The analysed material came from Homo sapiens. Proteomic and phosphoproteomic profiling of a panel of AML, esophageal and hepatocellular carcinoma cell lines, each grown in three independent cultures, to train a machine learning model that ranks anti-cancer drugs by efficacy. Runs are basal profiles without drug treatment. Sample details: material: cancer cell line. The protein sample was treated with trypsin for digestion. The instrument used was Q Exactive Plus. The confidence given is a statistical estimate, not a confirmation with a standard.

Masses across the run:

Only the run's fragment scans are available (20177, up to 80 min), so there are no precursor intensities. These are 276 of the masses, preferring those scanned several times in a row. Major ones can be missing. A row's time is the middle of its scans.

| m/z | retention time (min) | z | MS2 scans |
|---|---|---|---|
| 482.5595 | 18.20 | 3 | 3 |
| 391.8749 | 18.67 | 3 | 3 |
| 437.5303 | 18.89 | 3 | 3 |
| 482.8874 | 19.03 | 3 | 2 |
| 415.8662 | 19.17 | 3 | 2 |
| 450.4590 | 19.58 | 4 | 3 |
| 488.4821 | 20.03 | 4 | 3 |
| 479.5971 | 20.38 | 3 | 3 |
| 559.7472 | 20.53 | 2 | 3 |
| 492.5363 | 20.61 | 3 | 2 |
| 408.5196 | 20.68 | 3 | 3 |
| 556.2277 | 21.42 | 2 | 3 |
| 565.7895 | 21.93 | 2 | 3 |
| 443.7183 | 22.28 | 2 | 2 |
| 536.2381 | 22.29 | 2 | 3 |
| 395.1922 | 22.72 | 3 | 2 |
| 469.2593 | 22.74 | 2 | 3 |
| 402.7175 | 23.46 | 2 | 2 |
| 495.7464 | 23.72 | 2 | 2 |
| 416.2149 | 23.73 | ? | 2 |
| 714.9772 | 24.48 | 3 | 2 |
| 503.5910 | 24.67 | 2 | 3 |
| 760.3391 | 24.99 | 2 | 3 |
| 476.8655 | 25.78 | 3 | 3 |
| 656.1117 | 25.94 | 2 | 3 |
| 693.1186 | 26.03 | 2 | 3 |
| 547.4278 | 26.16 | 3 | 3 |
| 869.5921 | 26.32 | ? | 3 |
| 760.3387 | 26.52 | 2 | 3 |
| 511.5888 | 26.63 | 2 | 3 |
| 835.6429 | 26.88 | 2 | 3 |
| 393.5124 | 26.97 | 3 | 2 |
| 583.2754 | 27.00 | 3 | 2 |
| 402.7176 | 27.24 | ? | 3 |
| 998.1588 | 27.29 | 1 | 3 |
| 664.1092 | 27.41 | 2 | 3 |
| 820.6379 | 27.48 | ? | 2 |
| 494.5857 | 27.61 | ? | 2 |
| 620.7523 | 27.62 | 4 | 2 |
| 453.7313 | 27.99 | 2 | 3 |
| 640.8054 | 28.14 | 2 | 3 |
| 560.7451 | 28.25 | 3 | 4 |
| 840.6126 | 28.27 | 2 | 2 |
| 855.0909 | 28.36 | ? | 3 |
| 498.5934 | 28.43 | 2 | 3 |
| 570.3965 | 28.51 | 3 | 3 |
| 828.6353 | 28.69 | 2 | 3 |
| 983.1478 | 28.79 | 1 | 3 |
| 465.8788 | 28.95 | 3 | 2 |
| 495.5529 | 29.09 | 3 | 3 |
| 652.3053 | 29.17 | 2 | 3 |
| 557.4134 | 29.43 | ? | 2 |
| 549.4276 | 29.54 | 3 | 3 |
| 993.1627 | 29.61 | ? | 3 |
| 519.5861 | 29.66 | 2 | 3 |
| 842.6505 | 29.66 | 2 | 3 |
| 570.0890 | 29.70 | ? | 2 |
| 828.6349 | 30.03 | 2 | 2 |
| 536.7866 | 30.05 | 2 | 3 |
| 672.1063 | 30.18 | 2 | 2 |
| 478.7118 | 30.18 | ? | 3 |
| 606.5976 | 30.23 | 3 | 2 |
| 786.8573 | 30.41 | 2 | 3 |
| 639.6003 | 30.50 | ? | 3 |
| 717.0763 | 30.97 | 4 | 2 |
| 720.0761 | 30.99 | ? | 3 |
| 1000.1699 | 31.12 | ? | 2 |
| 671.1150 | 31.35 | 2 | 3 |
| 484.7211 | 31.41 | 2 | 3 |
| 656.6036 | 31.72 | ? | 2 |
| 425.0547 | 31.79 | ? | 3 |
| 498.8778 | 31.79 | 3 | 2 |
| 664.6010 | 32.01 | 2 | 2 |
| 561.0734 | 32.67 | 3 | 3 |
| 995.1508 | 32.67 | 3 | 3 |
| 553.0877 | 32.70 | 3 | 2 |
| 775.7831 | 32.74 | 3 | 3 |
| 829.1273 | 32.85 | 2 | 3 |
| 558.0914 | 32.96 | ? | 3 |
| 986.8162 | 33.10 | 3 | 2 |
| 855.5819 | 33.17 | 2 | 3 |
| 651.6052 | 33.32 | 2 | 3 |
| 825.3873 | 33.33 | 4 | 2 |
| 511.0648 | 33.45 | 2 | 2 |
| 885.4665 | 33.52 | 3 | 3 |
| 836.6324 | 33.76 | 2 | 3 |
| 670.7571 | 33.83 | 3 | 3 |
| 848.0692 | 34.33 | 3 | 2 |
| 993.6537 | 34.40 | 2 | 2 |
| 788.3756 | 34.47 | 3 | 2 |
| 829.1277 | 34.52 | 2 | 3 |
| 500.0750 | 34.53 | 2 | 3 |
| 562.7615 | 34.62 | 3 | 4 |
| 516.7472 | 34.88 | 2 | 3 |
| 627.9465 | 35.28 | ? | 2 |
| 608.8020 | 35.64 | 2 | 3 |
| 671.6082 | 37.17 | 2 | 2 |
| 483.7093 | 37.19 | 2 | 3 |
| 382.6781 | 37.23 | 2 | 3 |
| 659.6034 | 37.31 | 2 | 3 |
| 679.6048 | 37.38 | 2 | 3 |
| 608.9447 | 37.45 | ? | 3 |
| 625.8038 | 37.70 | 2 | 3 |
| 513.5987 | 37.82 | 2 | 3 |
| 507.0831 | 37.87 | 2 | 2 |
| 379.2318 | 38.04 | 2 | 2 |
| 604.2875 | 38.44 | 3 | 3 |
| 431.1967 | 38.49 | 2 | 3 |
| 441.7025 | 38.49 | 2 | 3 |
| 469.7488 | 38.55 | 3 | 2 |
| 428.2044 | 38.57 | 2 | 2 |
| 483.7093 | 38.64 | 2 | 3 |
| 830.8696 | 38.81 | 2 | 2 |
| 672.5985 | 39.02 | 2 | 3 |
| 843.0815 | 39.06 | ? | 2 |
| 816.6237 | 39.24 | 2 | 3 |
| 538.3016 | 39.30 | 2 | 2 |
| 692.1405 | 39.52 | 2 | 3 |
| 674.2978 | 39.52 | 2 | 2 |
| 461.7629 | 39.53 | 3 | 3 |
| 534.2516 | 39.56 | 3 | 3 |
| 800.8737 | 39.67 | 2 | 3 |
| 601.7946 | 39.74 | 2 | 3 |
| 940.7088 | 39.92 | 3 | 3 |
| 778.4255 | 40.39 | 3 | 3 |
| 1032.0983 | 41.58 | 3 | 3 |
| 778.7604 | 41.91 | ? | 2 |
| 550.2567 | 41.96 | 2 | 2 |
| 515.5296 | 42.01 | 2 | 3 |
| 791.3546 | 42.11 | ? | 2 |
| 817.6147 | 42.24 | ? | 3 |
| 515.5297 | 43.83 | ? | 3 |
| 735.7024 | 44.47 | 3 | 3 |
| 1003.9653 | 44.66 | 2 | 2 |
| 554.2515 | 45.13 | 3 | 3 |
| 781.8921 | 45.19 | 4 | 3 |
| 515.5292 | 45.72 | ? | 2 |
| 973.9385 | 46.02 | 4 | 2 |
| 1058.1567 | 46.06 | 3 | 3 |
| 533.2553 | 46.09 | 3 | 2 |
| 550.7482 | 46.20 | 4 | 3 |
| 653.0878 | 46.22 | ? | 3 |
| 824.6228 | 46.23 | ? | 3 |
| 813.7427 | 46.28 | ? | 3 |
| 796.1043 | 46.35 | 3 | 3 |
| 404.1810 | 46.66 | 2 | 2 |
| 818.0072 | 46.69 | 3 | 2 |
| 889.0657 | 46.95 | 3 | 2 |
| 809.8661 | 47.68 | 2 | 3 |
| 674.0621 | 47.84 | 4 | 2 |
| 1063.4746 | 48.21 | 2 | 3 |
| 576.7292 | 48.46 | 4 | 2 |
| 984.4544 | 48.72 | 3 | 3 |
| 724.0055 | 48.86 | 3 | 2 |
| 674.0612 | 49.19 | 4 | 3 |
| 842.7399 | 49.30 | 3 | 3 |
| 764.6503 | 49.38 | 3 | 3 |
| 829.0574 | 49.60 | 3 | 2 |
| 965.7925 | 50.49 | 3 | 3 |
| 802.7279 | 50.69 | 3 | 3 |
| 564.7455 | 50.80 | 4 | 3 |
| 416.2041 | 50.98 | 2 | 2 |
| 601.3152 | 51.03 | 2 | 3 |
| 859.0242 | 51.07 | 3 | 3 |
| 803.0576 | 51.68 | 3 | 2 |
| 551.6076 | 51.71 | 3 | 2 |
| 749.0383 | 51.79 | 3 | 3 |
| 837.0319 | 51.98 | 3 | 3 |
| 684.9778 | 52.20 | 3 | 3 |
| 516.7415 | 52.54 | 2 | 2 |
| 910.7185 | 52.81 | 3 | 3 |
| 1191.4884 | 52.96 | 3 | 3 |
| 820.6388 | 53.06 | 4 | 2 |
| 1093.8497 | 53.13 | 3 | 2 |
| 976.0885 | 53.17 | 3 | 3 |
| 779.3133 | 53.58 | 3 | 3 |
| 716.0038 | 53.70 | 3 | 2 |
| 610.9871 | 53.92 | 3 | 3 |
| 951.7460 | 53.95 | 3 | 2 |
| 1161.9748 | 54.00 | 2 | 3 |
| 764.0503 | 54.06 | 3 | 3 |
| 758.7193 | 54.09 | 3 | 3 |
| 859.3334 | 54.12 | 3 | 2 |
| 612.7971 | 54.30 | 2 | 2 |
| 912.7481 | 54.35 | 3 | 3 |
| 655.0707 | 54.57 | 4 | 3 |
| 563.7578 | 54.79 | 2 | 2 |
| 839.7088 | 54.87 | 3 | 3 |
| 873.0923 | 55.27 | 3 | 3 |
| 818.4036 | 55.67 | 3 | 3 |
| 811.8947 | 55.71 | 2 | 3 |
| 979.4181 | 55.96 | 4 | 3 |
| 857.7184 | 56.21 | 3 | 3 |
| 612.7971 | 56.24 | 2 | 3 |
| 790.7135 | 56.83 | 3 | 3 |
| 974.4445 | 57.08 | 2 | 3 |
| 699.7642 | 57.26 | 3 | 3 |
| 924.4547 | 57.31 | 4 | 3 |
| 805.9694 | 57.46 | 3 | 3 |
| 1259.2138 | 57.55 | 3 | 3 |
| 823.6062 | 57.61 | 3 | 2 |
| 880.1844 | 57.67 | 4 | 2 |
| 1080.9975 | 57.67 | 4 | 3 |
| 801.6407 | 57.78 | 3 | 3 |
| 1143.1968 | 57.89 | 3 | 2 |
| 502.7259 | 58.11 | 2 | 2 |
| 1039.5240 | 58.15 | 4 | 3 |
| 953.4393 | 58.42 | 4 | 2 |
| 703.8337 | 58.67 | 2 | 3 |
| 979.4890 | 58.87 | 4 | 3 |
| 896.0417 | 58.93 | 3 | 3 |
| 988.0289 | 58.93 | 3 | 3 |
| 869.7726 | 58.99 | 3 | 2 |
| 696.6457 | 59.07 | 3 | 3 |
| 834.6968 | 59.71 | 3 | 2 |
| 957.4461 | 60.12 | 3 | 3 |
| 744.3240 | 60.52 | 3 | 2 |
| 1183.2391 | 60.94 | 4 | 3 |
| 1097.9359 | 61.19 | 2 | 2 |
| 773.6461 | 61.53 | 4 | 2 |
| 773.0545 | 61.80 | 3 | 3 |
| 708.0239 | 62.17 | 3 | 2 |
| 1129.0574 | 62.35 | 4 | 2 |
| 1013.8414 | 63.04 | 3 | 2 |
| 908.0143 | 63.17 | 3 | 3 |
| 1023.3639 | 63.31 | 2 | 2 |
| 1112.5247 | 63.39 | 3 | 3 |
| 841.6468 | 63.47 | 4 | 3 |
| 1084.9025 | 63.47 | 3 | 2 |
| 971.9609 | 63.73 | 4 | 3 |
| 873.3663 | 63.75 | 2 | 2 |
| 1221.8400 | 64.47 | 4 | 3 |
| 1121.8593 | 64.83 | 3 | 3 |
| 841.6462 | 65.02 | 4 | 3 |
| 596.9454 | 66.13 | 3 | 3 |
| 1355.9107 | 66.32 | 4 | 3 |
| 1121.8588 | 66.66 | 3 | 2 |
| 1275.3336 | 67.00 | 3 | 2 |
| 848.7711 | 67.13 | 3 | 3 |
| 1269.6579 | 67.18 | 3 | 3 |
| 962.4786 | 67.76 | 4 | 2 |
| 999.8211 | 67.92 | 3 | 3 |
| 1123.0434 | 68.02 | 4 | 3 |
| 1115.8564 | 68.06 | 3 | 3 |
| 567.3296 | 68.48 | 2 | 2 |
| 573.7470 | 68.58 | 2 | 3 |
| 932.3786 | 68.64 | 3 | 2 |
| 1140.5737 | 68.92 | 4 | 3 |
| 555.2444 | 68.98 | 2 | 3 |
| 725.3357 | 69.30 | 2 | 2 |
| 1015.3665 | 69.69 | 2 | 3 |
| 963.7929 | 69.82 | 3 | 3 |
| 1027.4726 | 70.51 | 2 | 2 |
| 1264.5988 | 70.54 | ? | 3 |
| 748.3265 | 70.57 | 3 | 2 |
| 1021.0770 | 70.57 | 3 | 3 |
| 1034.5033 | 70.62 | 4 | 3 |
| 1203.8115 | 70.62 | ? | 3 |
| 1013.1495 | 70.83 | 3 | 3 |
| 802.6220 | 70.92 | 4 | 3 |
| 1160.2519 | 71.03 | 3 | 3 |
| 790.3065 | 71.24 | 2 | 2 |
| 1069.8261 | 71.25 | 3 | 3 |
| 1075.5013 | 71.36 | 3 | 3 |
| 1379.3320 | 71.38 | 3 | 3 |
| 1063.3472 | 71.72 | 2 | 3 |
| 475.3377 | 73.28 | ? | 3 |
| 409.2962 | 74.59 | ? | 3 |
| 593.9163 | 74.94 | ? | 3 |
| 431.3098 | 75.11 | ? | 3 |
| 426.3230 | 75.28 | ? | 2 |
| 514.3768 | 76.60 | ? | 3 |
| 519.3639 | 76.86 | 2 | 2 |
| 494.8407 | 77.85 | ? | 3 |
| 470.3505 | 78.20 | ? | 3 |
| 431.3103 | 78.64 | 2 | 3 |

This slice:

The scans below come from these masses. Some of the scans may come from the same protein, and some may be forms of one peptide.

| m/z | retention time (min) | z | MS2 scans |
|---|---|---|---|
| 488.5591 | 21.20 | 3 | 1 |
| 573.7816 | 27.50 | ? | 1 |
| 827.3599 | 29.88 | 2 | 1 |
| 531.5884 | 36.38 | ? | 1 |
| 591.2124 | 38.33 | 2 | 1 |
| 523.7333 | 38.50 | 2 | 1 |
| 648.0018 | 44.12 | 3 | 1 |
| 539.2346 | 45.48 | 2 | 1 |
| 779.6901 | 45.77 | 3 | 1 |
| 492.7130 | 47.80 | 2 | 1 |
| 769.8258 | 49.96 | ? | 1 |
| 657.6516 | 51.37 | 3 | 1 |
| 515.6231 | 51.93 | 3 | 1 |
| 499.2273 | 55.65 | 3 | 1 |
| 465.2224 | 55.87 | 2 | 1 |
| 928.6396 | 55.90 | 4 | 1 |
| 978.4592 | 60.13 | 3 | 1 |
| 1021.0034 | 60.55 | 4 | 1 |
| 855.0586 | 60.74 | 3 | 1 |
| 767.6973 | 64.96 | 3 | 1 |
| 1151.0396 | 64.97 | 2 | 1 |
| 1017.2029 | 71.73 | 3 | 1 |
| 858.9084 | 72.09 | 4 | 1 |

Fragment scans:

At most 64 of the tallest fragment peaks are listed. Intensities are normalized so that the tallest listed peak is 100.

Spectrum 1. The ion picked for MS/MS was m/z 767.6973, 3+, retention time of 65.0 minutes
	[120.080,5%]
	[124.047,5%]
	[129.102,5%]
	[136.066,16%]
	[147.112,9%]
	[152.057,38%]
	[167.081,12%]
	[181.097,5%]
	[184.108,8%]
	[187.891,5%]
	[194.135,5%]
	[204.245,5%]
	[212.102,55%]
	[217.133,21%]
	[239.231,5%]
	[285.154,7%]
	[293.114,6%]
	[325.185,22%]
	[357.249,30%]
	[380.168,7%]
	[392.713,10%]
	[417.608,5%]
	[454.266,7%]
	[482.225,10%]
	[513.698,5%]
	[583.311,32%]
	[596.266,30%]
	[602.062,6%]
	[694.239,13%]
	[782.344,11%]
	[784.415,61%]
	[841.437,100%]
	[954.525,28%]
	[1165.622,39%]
Ions assigned:
147.112 y1 +K
357.249 y3 +PL
784.415 y7
392.713 y7^2+
841.437 y8 +G
954.525 y9 +L
1165.622 y11 +PN
583.311 y11^2+
694.239 b6
129.102 y1-H2O
454.266 y4-NH3
167.081 b2-H3PO4
482.225 b5-H3PO4
596.266 b6-H3PO4
184.108 internal NP-CO
212.102 internal NP
285.154 internal NLG
325.185 internal PNL
120.080 F immonium
Rank 1: S(+79.97)PSLDNPTPFPNLGPSENPLK
Confidence in the match: 85%
Other candidates: other (15%)
From: Interferon regulatory factor 3 (IRF3, Q14653)

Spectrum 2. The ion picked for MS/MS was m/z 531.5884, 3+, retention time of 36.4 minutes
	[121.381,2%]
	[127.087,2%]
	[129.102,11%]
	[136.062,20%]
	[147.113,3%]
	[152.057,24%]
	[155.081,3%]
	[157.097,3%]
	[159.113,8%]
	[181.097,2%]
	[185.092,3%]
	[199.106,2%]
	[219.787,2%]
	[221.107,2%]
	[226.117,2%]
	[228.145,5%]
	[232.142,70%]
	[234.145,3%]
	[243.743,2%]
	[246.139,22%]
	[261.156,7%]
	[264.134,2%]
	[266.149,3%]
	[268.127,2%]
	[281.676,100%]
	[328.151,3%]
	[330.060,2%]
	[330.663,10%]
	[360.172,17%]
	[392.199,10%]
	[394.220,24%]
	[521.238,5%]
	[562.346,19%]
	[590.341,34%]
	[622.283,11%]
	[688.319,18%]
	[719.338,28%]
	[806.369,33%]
Ions assigned:
147.113 y1 +K
261.156 y2 +N
392.199 y3 +M
521.238 y4 +E
622.283 y5 +T
719.338 y6 +P
360.172 y6^2+
806.369 y7 +S
228.145 b2 +RA
688.319 b6
129.102 y1-H2O
394.220 b4-H3PO4
246.139 b5-H3PO4^2+
590.341 b6-H3PO4
157.097 internal SP-CO
181.097 internal PT-H2O
185.092 internal SP
199.106 internal PT
328.151 internal PTE
Rank 1: RAPS(+79.97)PVVSPTEMNK
Confidence in the match: 99%
Other candidates: none found
From: SH3 and multiple ankyrin repeat domains protein 2 (SHANK2, Q9UPX8)

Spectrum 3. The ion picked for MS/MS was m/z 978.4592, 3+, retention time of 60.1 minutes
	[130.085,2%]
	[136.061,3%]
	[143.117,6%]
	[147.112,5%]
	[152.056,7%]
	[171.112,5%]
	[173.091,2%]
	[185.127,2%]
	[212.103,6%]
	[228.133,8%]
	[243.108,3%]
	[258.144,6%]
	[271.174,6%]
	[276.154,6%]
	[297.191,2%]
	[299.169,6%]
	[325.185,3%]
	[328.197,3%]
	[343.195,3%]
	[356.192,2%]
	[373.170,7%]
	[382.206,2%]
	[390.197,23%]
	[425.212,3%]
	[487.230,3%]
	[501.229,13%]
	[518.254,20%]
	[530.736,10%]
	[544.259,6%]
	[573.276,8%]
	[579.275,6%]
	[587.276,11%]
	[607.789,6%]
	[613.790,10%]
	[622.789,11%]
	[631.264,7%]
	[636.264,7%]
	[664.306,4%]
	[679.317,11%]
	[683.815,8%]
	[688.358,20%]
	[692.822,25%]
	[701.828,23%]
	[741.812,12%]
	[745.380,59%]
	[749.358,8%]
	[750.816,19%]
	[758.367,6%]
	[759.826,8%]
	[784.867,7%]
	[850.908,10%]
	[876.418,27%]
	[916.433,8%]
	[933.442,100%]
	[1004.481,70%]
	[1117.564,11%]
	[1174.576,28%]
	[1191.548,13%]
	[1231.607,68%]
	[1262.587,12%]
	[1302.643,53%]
Ions assigned: no ion series assigned
Rank 1: unknown

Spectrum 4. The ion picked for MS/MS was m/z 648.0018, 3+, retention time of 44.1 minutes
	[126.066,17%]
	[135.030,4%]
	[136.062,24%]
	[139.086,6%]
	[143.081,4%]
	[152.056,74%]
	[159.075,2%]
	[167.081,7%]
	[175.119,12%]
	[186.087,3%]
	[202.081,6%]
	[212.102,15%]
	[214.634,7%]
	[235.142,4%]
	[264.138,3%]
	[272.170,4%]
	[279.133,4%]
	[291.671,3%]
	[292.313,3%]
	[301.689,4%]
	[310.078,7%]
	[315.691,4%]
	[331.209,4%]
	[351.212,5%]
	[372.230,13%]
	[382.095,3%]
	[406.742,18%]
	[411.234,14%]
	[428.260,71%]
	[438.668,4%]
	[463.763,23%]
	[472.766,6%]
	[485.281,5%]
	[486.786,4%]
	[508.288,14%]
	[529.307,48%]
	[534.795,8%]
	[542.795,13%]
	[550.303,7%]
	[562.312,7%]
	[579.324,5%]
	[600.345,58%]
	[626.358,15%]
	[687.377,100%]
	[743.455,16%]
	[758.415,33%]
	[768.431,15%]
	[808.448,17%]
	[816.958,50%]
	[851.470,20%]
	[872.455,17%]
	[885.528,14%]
Ions assigned:
175.119 y1 +R
331.209 y3 +VG
428.260 y4 +P
214.634 y4^2+
529.307 y5 +T
600.345 y6 +A
687.377 y7 +S
758.415 y8 +A
872.455 y9 +N
768.431 y15^2+
816.958 y16^2+ +P
143.081 b2 +AA
310.078 b3 +S(+79.97)
411.234 y4-NH3
291.671 y6-H2O^2+
808.448 y16-NH3^2+
851.470 y17-H3PO4^2+
212.102 b3-H3PO4
562.312 b6-H3PO4
885.528 b9-H3PO4
486.786 b10-H3PO4^2+
579.324 b12-H3PO4^2+
159.075 internal AS
186.087 internal NA
202.081 internal SN
351.212 internal PPR
Rank 1: AAS(+79.97)PPRPLLSNASATPVGR
Confidence in the match: 99%
Other candidates: none found
From: Anillin (ANLN, Q9NQW6)

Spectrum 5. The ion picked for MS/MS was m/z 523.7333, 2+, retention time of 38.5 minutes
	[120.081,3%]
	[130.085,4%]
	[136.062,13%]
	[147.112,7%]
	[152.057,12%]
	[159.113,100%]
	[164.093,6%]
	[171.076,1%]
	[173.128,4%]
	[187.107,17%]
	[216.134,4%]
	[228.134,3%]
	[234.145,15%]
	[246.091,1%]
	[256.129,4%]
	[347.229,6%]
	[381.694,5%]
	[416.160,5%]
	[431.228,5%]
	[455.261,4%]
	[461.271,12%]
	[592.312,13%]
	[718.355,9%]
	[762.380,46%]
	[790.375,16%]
Ions assigned:
147.112 y1 +K
234.145 y2 +S
347.229 y3 +L
461.271 y4 +N
592.312 y5 +M
187.107 b2 +SV
130.085 y1-NH3
216.134 y2-H2O
762.380 y7-H3PO4
381.694 y7-H3PO4^2+
431.228 y8-H3PO4^2+
256.129 b3-H3PO4
159.113 a2
228.134 internal NL
246.091 internal MN
Rank 1: SVS(+79.97)TMNLSK
Confidence in the match: 90%
Other candidates: SVST(+79.97)MNLSK (5%)
The fragments leave the site open.
From: Ensconsin (MAP7, Q14244)

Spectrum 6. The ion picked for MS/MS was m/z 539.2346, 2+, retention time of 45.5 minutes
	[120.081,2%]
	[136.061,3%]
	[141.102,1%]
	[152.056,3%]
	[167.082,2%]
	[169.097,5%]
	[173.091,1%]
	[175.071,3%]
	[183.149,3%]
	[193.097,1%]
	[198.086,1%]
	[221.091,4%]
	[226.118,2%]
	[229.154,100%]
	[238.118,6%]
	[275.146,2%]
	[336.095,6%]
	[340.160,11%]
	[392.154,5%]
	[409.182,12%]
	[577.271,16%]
Ions assigned:
229.154 y2 +PL
175.071 b2 +SS
141.102 internal PA-CO
169.097 internal PA
226.118 internal PAG
336.095 internal S(+79.97)PA
340.160 internal PAGN
Rank 1: SSPAGNS(+79.97)PAPL
Confidence in the match: 55%
Other candidates: other (45%)
From: Isoform 3 of Retrotransposon-derived protein PEG10 (PEG10, Q86TG7-3) (or a close relative), if the peptide is right

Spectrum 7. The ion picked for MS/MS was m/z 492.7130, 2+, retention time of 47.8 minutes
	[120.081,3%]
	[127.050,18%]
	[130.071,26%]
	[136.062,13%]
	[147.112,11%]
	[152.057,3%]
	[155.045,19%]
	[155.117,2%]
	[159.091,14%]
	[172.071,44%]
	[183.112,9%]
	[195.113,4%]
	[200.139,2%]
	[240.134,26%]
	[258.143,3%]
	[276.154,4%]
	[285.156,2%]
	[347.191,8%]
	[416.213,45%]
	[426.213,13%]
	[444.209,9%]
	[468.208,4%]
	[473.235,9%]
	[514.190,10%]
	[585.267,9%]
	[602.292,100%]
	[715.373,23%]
Ions assigned:
147.112 y1 +K
276.154 y2 +E
347.191 y3 +A
514.190 y4 +S(+79.97)
172.071 b2 +GN
285.156 b3 +I
258.143 y2-H2O
416.213 y4-H3PO4
602.292 y5-H3PO4
715.373 y6-H3PO4
155.045 b2-NH3
159.091 W immonium
Rank 1: GNIWS(+79.97)AEK
Confidence in the match: 99%
Other candidates: none found
From: Anillin (ANLN, Q9NQW6)

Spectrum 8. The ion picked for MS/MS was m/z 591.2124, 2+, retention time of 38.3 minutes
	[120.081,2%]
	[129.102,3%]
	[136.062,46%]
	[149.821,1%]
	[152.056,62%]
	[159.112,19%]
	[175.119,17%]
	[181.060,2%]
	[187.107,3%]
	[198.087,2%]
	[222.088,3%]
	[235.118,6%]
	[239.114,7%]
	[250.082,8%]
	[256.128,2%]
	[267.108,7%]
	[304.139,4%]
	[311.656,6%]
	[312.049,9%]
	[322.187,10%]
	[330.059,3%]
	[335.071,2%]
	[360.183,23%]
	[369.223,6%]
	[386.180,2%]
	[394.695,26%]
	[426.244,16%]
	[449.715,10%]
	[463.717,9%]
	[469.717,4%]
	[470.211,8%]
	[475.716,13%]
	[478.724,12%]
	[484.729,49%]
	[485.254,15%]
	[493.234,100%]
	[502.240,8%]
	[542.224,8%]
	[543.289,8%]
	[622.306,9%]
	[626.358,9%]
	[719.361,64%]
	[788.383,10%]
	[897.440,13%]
Ions assigned:
175.119 y1 +R
322.187 y2 +F
485.254 y3 +Y
622.306 y4 +H
311.656 y4^2+
719.361 y5 +P
360.183 y5^2+
788.383 y6-H3PO4
394.695 y6-H3PO4^2+
198.087 b2-H3PO4
542.224 precursor-H3PO4^2+
120.081 F immonium
Rank 1: S(+79.97)QS(+79.97)PHYFR
Confidence in the match: 99%
Other candidates: none found
From: G patch domain-containing protein 8 (GPATCH8, Q9UKJ3)

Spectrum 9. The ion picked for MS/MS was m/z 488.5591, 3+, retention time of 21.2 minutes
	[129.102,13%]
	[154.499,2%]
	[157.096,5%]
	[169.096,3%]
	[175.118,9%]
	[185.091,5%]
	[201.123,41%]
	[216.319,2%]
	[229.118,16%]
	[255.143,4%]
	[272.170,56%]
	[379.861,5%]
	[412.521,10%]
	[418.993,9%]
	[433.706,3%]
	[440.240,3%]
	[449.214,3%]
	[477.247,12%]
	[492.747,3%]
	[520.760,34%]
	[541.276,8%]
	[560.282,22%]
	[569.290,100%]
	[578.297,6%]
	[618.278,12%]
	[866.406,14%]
Ions assigned:
175.118 y1 +R
272.170 y2 +P
618.278 y11^2+
412.521 y11^3+
229.118 b2 +VE
255.143 y2-NH3
477.247 y9-H3PO4^2+
520.760 y10-H3PO4^2+
569.290 y11-H3PO4^2+
201.123 a2
157.096 internal PS-CO
185.091 internal PS
Rank 1: VEPSSQSPGRS(+79.97)PR
Confidence in the match: 65%
Other candidates: VEPSSQS(+79.97)PGRSPR (15%); VEPSS(+79.97)QSPGRSPR (5%)
The fragments leave the site open.
From: ELKS/Rab6-interacting/CAST family member 1 (ERC1, Q8IUD2)

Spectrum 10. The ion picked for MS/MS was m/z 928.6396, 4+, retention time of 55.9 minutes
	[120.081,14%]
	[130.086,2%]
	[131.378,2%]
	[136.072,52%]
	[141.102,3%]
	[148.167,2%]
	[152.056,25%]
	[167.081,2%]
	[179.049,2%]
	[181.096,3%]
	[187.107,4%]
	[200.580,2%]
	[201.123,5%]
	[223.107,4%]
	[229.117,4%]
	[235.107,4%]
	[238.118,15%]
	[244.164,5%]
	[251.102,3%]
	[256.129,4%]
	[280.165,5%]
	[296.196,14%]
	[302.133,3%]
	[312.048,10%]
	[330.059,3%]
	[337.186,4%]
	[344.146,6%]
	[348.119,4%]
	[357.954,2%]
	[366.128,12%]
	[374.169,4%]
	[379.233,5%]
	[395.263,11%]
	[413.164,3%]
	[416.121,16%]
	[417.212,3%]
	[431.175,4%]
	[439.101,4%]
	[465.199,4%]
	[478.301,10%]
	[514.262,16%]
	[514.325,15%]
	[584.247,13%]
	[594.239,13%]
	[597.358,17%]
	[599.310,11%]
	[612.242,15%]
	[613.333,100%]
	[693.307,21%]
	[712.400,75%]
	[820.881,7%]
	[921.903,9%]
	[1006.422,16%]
Ions assigned:
251.102 b2 +YS
366.128 b3 +D
465.199 b4 +V
594.239 b5 +E
693.307 b6 +V
130.086 y1-NH3
1006.422 y18-H3PO4^2+
348.119 b3-H2O
223.107 a2
120.081 F immonium
Rank 1: YSDVEVPASVTGYSFAS(+79.97)DGDSGTC(+57.02)S(+79.97)PLRHSFQK
Confidence in the match: 10%
Other candidates: YSDVEVPASVTGYSFASDGDSGTC(+57.02)S(+79.97)PLRHS(+79.97)FQK (10%); YSDVEVPASVTGYSFAS(+79.97)DGDSGTC(+57.02)SPLRHS(+79.97)FQK (10%); other (70%)
The fragments leave the site open.
From: Alpha-adducin (ADD1, P35611), if the peptide is right

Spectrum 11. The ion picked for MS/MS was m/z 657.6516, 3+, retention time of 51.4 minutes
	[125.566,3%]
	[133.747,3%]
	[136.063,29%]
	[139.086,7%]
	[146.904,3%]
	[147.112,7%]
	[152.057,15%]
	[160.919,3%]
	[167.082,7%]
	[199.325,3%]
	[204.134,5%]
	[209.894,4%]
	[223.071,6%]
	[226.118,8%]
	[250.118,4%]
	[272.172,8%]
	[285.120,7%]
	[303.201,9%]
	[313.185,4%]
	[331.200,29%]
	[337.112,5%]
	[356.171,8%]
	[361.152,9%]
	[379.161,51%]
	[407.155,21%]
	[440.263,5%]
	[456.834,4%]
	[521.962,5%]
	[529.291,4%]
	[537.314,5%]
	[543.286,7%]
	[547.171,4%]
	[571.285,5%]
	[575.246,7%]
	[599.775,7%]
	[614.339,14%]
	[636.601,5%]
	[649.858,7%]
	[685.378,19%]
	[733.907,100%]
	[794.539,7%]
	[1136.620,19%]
Ions assigned:
147.112 y1 +K
331.200 y3 +PS
529.291 y9^2+
614.339 y11^2+ +AV
649.858 y12^2+ +A
685.378 y13^2+ +A
733.907 y14^2+ +P
313.185 y3-H2O
223.071 b2-H2O
407.155 b4-H3PO4
575.246 b6-H3PO4
226.118 internal PQ
571.285 internal PFTPQ
Rank 1: (-17.03)-QES(+79.97)PPAAAVRPFTPQPSK
Confidence in the match: 90%
Other candidates: none found
From: Apoptosis-stimulating of p53 protein 2 (TP53BP2, Q13625)

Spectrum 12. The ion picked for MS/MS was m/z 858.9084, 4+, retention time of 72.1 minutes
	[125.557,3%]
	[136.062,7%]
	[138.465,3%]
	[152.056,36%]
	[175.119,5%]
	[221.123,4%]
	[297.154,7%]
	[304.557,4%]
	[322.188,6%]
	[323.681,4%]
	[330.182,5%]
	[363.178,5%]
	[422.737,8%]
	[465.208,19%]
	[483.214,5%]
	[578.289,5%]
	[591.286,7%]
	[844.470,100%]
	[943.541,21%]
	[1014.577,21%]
Ions assigned:
175.119 y1 +R
363.178 y3 +GM
844.470 y8
422.737 y8^2+
943.541 y9 +V
1014.577 y10 +A
330.182 y6-NH3^2+
297.154 internal PQA
Rank 1: SC(+57.02)SPS(+79.97)PVSPQVQPQAADTISDSVAVPASLLGMR
Confidence in the match: 15%
Other candidates: SC(+57.02)S(+79.97)PSPVSPQVQPQAADTISDSVAVPASLLGMR (15%); SC(+57.02)SPSPVS(+79.97)PQVQPQAADTISDSVAVPASLLGMR (15%); S(+79.97)C(+57.02)SPSPVSPQVQPQAADTISDSVAVPASLLGMR (5%); other (50%)
The fragments leave the site open.
From: Anillin (ANLN, Q9NQW6), if the peptide is right

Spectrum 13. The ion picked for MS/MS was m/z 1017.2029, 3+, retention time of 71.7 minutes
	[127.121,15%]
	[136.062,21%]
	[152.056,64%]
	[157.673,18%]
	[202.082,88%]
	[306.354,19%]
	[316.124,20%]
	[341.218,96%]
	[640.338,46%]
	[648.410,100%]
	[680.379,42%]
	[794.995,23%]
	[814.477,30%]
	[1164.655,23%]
Ions assigned:
341.218 y3 +PPK
648.410 y6 +PPL
202.082 b2 +NS
316.124 b3 +N
814.477 y8-H3PO4
Rank 1: NSNPVIAELSQAINSGTLLSKPS(+79.97)PPLPPK
Confidence in the match: 55%
Other candidates: other (45%)
From: Phosphatase and actin regulator 4 (PHACTR4, Q8IZ21), if the peptide is right

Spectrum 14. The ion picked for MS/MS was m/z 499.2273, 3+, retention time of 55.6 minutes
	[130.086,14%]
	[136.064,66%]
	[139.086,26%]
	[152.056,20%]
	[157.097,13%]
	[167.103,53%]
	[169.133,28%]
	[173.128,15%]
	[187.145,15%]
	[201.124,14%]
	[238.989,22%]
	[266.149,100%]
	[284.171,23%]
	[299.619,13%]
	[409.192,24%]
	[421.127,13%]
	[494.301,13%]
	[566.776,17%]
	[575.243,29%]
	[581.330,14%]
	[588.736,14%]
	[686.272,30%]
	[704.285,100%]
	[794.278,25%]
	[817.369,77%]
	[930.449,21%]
Ions assigned:
284.171 y2 +HK
575.243 y4 +C(+57.02)M
704.285 y5 +E
817.369 y6 +L
409.192 y6^2+
930.449 y7 +L
566.776 y9^2+ +TT
130.086 y1-NH3
686.272 y5-H2O
266.149 b3-H3PO4
581.330 b6-H3PO4
173.128 internal VT-CO
201.124 internal VT
Rank 1: S(+79.97)PVTTLLEC(+57.02)MHK
Confidence in the match: 99%
Other candidates: none found
From: Double-stranded RNA-specific adenosine deaminase (ADAR, P55265)

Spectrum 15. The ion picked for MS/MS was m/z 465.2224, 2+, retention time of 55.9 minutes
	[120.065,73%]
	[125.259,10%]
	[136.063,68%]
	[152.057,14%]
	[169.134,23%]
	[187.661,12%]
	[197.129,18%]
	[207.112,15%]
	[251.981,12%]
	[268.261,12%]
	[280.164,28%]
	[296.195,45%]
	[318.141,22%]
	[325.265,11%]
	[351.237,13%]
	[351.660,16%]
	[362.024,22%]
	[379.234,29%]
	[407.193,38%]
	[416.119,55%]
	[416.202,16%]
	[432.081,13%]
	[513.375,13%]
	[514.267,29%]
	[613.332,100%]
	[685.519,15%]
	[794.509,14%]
Ions assigned: no ion series assigned
Rank 1: not identified

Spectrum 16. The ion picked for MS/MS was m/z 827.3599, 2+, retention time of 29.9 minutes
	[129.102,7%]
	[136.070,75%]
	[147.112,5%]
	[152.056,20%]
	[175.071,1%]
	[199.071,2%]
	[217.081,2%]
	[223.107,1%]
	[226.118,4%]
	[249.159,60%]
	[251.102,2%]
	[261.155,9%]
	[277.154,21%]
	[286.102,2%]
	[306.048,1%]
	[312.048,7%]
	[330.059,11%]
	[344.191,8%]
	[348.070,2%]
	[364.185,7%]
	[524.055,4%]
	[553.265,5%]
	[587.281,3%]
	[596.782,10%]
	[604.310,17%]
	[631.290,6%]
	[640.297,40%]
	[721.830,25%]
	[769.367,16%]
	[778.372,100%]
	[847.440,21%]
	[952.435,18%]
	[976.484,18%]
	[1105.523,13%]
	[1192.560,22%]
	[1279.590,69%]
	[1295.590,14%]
Ions assigned:
147.112 y1 +K
261.155 y2 +N
277.154 b2 +LY
364.185 b3 +S
952.435 b8
129.102 y1-H2O
344.191 y3-H3PO4
604.310 y5-H3PO4
847.440 y7-H3PO4
976.484 y8-H3PO4
1105.523 y9-H3PO4
553.265 y9-H3PO4^2+
1192.560 y10-H3PO4
596.782 y10-H3PO4^2+
1279.590 y11-H3PO4
640.297 y11-H3PO4^2+
721.830 y12-H3PO4^2+
1295.590 b11-H3PO4
249.159 a2
778.372 precursor-H3PO4^2+
175.071 internal SS
199.071 internal SE-H2O
217.081 internal SE
223.107 internal YS-CO
251.102 internal YS
Rank 1: LYSSEESRPYT(+79.97)NK
Confidence in the match: 98%
Other candidates: none found
From: Cyclin-dependent kinase 13 (CDK13, Q14004)

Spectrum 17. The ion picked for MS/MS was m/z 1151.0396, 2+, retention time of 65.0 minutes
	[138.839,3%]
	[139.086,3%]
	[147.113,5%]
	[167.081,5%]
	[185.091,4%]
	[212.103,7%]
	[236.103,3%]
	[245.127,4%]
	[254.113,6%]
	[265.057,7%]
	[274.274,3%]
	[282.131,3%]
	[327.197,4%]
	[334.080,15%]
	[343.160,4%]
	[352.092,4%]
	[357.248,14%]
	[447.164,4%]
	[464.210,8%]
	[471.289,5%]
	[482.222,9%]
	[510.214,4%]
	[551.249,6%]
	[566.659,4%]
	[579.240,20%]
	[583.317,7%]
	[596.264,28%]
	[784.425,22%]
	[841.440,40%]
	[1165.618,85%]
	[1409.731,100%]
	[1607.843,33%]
The same neutral mass as scan 1, in a different charge state and at about the same time. Recurring here: that scan's y1, y3, y7, y8, y11 and y11^2+.
Ions assigned:
147.113 y1 +K
357.248 y3 +PL
471.289 y4 +N
784.425 y7 +PSE
841.440 y8 +G
1165.618 y11 +PNL
583.317 y11^2+
1409.731 y13 +PF
1607.843 y15 +PT
265.057 b2 +S(+79.97)P
352.092 b3 +S
167.081 b2-H3PO4
254.113 b3-H3PO4
334.080 b3-H2O
447.164 b4-H2O
482.222 b5-H3PO4
596.264 b6-H3PO4
185.091 internal PS
212.103 internal NP
245.127 internal PF
343.160 internal LDN
Rank 1: S(+79.97)PSLDNPTPFPNLGPSENPLK
Confidence in the match: 95%
Other candidates: none found
From: Interferon regulatory factor 3 (IRF3, Q14653)

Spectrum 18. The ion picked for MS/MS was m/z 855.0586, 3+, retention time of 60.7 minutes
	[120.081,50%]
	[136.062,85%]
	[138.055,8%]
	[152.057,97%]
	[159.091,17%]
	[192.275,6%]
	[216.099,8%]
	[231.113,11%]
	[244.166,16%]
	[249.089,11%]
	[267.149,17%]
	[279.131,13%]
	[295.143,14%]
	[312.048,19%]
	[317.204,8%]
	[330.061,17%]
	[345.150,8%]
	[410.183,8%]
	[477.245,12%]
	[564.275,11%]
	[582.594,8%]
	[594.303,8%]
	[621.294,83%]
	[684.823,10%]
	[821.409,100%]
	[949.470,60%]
Ions assigned:
477.245 y4
564.275 y5 +S
621.294 y6 +G
821.409 y8 +SL
949.470 y9 +Q
295.143 b2 +FF
267.149 a2
216.099 internal QS
120.081 F immonium
159.091 W immonium
Rank 1: FFAQSQSLTPS(+79.97)PGWQSLGSSQSR
Confidence in the match: 55%
Other candidates: FFAQSQSLT(+79.97)PSPGWQSLGSSQSR (20%); FFAQS(+79.97)QSLTPSPGWQSLGSSQSR (10%); FFAQSQS(+79.97)LTPSPGWQSLGSSQSR (5%)
The fragments leave the site open.
From: Trinucleotide repeat-containing gene 6A protein (TNRC6A, Q8NDV7)

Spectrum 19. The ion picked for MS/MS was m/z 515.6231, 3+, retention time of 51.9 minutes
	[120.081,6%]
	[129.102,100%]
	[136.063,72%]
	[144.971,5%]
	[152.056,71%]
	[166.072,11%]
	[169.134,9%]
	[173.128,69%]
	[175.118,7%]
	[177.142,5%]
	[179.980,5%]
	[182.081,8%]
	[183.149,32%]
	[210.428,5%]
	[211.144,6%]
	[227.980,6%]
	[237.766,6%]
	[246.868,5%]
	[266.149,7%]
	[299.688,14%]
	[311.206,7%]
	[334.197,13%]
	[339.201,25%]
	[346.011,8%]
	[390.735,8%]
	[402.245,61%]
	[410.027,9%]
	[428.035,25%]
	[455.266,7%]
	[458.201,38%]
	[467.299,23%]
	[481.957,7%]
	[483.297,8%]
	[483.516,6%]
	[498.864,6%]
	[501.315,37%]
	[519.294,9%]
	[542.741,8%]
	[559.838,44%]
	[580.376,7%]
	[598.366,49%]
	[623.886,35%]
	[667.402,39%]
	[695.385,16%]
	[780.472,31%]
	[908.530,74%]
Ions assigned:
175.118 y1 +R
402.245 y3 +LN
501.315 y4 +V
598.366 y5 +P
299.688 y5^2+
334.197 y6-H3PO4^2+
780.472 y7-H3PO4
390.735 y7-H3PO4^2+
908.530 y9-H3PO4
559.838 y11-H3PO4^2+
623.886 y12-H3PO4^2+
311.206 b3-H2O
173.128 a2
183.149 internal PL-CO
211.144 internal PL
339.201 internal PLGA
Rank 1: SIKPLGAIS(+79.97)PVLNR
Confidence in the match: 99%
Other candidates: none found
From: PDZ domain-containing protein 8 (PDZD8, Q8NEN9)

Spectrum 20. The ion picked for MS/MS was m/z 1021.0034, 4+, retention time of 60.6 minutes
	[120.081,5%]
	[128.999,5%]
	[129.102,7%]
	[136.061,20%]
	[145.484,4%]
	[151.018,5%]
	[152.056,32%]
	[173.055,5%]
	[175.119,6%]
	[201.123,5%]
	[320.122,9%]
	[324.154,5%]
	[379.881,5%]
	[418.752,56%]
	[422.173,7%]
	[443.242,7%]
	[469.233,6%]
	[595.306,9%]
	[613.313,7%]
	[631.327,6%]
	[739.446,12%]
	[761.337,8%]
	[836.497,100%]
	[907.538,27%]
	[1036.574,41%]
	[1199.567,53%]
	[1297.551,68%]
Ions assigned:
175.119 y1 +R
739.446 y7
836.497 y8 +P
418.752 y8^2+
907.538 y9 +A
1036.574 y10 +E
201.123 internal TV
324.154 internal PPE
120.081 F immonium
Rank 1: TGKPLS(+79.97)PEEQFEQQTVHFTIGPPETSVEAPPVVTAPR
Confidence in the match: 40%
Other candidates: other (60%)
From: Synaptojanin-2 (SYNJ2, O15056), if the peptide is right

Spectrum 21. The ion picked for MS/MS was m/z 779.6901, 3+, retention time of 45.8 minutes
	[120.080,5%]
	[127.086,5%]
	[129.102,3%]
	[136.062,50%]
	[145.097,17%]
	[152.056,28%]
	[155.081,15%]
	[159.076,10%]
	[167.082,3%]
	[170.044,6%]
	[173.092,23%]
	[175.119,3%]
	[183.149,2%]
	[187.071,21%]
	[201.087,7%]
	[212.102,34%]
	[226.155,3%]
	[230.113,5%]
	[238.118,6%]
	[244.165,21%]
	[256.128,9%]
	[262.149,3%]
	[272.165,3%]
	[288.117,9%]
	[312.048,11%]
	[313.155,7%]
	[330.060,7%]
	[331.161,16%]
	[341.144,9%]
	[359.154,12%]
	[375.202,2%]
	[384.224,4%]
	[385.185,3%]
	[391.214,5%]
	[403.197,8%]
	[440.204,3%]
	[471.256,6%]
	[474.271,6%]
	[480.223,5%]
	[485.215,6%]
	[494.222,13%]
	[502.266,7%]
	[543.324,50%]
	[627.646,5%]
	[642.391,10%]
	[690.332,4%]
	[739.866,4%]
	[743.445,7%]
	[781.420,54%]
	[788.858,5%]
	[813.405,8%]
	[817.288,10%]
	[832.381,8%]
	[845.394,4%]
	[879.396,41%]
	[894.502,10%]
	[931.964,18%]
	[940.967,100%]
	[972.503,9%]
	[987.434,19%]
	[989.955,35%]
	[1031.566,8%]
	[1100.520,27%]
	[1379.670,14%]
Ions assigned:
244.165 y2 +PK
879.396 y9
440.204 y9^2+
788.858 y15^2+
989.955 y19^2+
173.092 b2 +AT
230.113 b3 +G
359.154 b4 +E
129.102 y1-H2O
226.155 y2-H2O
384.224 y4-H3PO4
471.256 y5-H3PO4
781.420 y9-H3PO4
391.214 y9-H3PO4^2+
894.502 y10-H3PO4
1031.566 y11-H3PO4
1379.670 y14-H3PO4
690.332 y14-H3PO4^2+
739.866 y15-H3PO4^2+
813.405 y16-H3PO4^2+
940.967 y19-H3PO4^2+
155.081 b2-H2O
212.102 b3-H2O
341.144 b4-H2O
145.097 a2
331.161 a4
159.076 internal TG
187.071 internal GE
238.118 internal PGT-H2O
256.128 internal PGT
288.117 internal TGE
403.197 internal PGTF
502.266 internal PGTFV
120.080 F immonium
Rank 1: ATGEPGTFVC(+57.02)TSHLPAAASAS(+79.97)PK
Confidence in the match: 90%
Other candidates: ATGEPGTFVC(+57.02)TSHLPAAAS(+79.97)ASPK (10%)
The fragments leave the site open.
From: MICAL-like protein 2 (MICALL2, Q8IY33)

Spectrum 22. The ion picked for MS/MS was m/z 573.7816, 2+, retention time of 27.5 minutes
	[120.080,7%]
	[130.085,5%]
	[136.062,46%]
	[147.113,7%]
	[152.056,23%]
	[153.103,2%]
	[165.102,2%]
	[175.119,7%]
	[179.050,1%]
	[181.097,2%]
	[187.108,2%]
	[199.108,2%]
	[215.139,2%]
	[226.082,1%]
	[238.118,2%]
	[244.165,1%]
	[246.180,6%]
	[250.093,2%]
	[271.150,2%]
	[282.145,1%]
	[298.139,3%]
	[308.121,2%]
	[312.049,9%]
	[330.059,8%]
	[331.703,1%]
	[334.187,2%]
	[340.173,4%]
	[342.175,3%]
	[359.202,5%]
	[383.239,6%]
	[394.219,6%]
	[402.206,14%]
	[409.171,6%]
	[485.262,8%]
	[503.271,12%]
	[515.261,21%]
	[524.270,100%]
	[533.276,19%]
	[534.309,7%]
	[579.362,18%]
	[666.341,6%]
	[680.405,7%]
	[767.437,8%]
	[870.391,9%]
Ions assigned:
147.113 y1 +K
246.180 y2 +V
383.239 y3 +H
579.362 y5 +PV
680.405 y6 +T
767.437 y7 +S
130.085 y1-NH3
331.703 y6-H2O^2+
181.097 b2-H3PO4
282.145 b3-H3PO4
666.341 b7-H3PO4
402.206 b8-H3PO4^2+
334.187 internal PVH
Rank 1: T(+79.97)PTSTPVHVK
Confidence in the match: 85%
Other candidates: TPT(+79.97)STPVHVK (15%)
The fragments leave the site open.
From: YEATS domain-containing protein 2 (YEATS2, Q9ULM3)

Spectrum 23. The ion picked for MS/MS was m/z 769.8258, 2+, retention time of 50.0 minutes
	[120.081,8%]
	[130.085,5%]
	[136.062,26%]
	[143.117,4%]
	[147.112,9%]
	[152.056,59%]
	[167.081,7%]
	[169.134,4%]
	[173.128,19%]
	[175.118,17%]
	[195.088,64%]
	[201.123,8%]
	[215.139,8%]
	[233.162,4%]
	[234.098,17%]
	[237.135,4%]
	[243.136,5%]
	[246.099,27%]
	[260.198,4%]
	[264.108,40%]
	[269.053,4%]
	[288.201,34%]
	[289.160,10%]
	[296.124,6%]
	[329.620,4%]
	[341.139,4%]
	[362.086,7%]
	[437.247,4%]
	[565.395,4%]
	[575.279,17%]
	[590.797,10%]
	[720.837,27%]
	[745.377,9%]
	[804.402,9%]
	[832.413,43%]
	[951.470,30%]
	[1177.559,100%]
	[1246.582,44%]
Ions assigned:
175.118 y1 +R
804.402 y7
951.470 y8 +F
1177.559 y10 +PE
195.088 b2 +HG
362.086 b3 +S(+79.97)
1246.582 y11-H3PO4
264.108 b3-H3PO4
720.837 precursor-H3PO4^2+
120.081 F immonium
Rank 1: HGS(+79.97)PEFC(+57.02)GILGER
Confidence in the match: 90%
Other candidates: none found
From: SH2 domain-containing adapter protein B (SHB, Q15464)

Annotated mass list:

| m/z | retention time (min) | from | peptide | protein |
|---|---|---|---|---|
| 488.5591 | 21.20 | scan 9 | VEPSSQSPGRS(+79.97)PR (site uncertain) | ERC1 |
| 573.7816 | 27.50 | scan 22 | T(+79.97)PTSTPVHVK (site uncertain) | YEATS2 |
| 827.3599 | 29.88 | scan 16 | LYSSEESRPYT(+79.97)NK | CDK13 |
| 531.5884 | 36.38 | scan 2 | RAPS(+79.97)PVVSPTEMNK | SHANK2 |
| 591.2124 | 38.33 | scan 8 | S(+79.97)QS(+79.97)PHYFR | GPATCH8 |
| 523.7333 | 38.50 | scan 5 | SVS(+79.97)TMNLSK (site uncertain) | MAP7 |
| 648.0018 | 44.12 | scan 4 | AAS(+79.97)PPRPLLSNASATPVGR | ANLN |
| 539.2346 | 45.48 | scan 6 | SSPAGNS(+79.97)PAPL (uncertain) | PEG10 (or a close relative), if the peptide is right |
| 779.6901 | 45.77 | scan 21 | ATGEPGTFVC(+57.02)TSHLPAAASAS(+79.97)PK (site uncertain) | MICALL2 |
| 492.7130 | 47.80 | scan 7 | GNIWS(+79.97)AEK | ANLN |
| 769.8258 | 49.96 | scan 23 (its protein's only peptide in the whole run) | HGS(+79.97)PEFC(+57.02)GILGER | SHB (rests on one peptide) |
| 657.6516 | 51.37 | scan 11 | (-17.03)-QES(+79.97)PPAAAVRPFTPQPSK | TP53BP2 |
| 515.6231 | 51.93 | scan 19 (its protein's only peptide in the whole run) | SIKPLGAIS(+79.97)PVLNR | PDZD8 (rests on one peptide) |
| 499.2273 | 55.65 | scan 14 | S(+79.97)PVTTLLEC(+57.02)MHK | ADAR |
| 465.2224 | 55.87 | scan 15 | unlabelled | - |
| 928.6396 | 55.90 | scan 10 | YSDVEVPASVTGYSFAS(+79.97)DGDSGTC(+57.02)S(+79.97)PLRHSFQK (only a guess) | ADD1, if the peptide is right |
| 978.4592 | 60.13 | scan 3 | unlabelled | - |
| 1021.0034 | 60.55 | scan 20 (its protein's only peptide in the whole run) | TGKPLS(+79.97)PEEQFEQQTVHFTIGPPETSVEAPPVVTAPR (only a guess) | SYNJ2, if the peptide is right (rests on one peptide) |
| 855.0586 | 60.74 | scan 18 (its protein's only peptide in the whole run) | FFAQSQSLTPS(+79.97)PGWQSLGSSQSR (site uncertain) | TNRC6A (rests on one peptide) |
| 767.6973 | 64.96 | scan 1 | S(+79.97)PSLDNPTPFPNLGPSENPLK | IRF3 |
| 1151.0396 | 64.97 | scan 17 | S(+79.97)PSLDNPTPFPNLGPSENPLK | IRF3 |
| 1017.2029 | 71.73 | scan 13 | NSNPVIAELSQAINSGTLLSKPS(+79.97)PPLPPK (uncertain) | PHACTR4, if the peptide is right |
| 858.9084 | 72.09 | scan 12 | SC(+57.02)SPS(+79.97)PVSPQVQPQAADTISDSVAVPASLLGMR (only a guess) | ANLN, if the peptide is right |

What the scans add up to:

- Scans 4 and 7: 2 peptides of Anillin (ANLN, Q9NQW6). These scans cover residues 180-198 and 445-452 of its 1124 residues. Scan 12 may belong here too.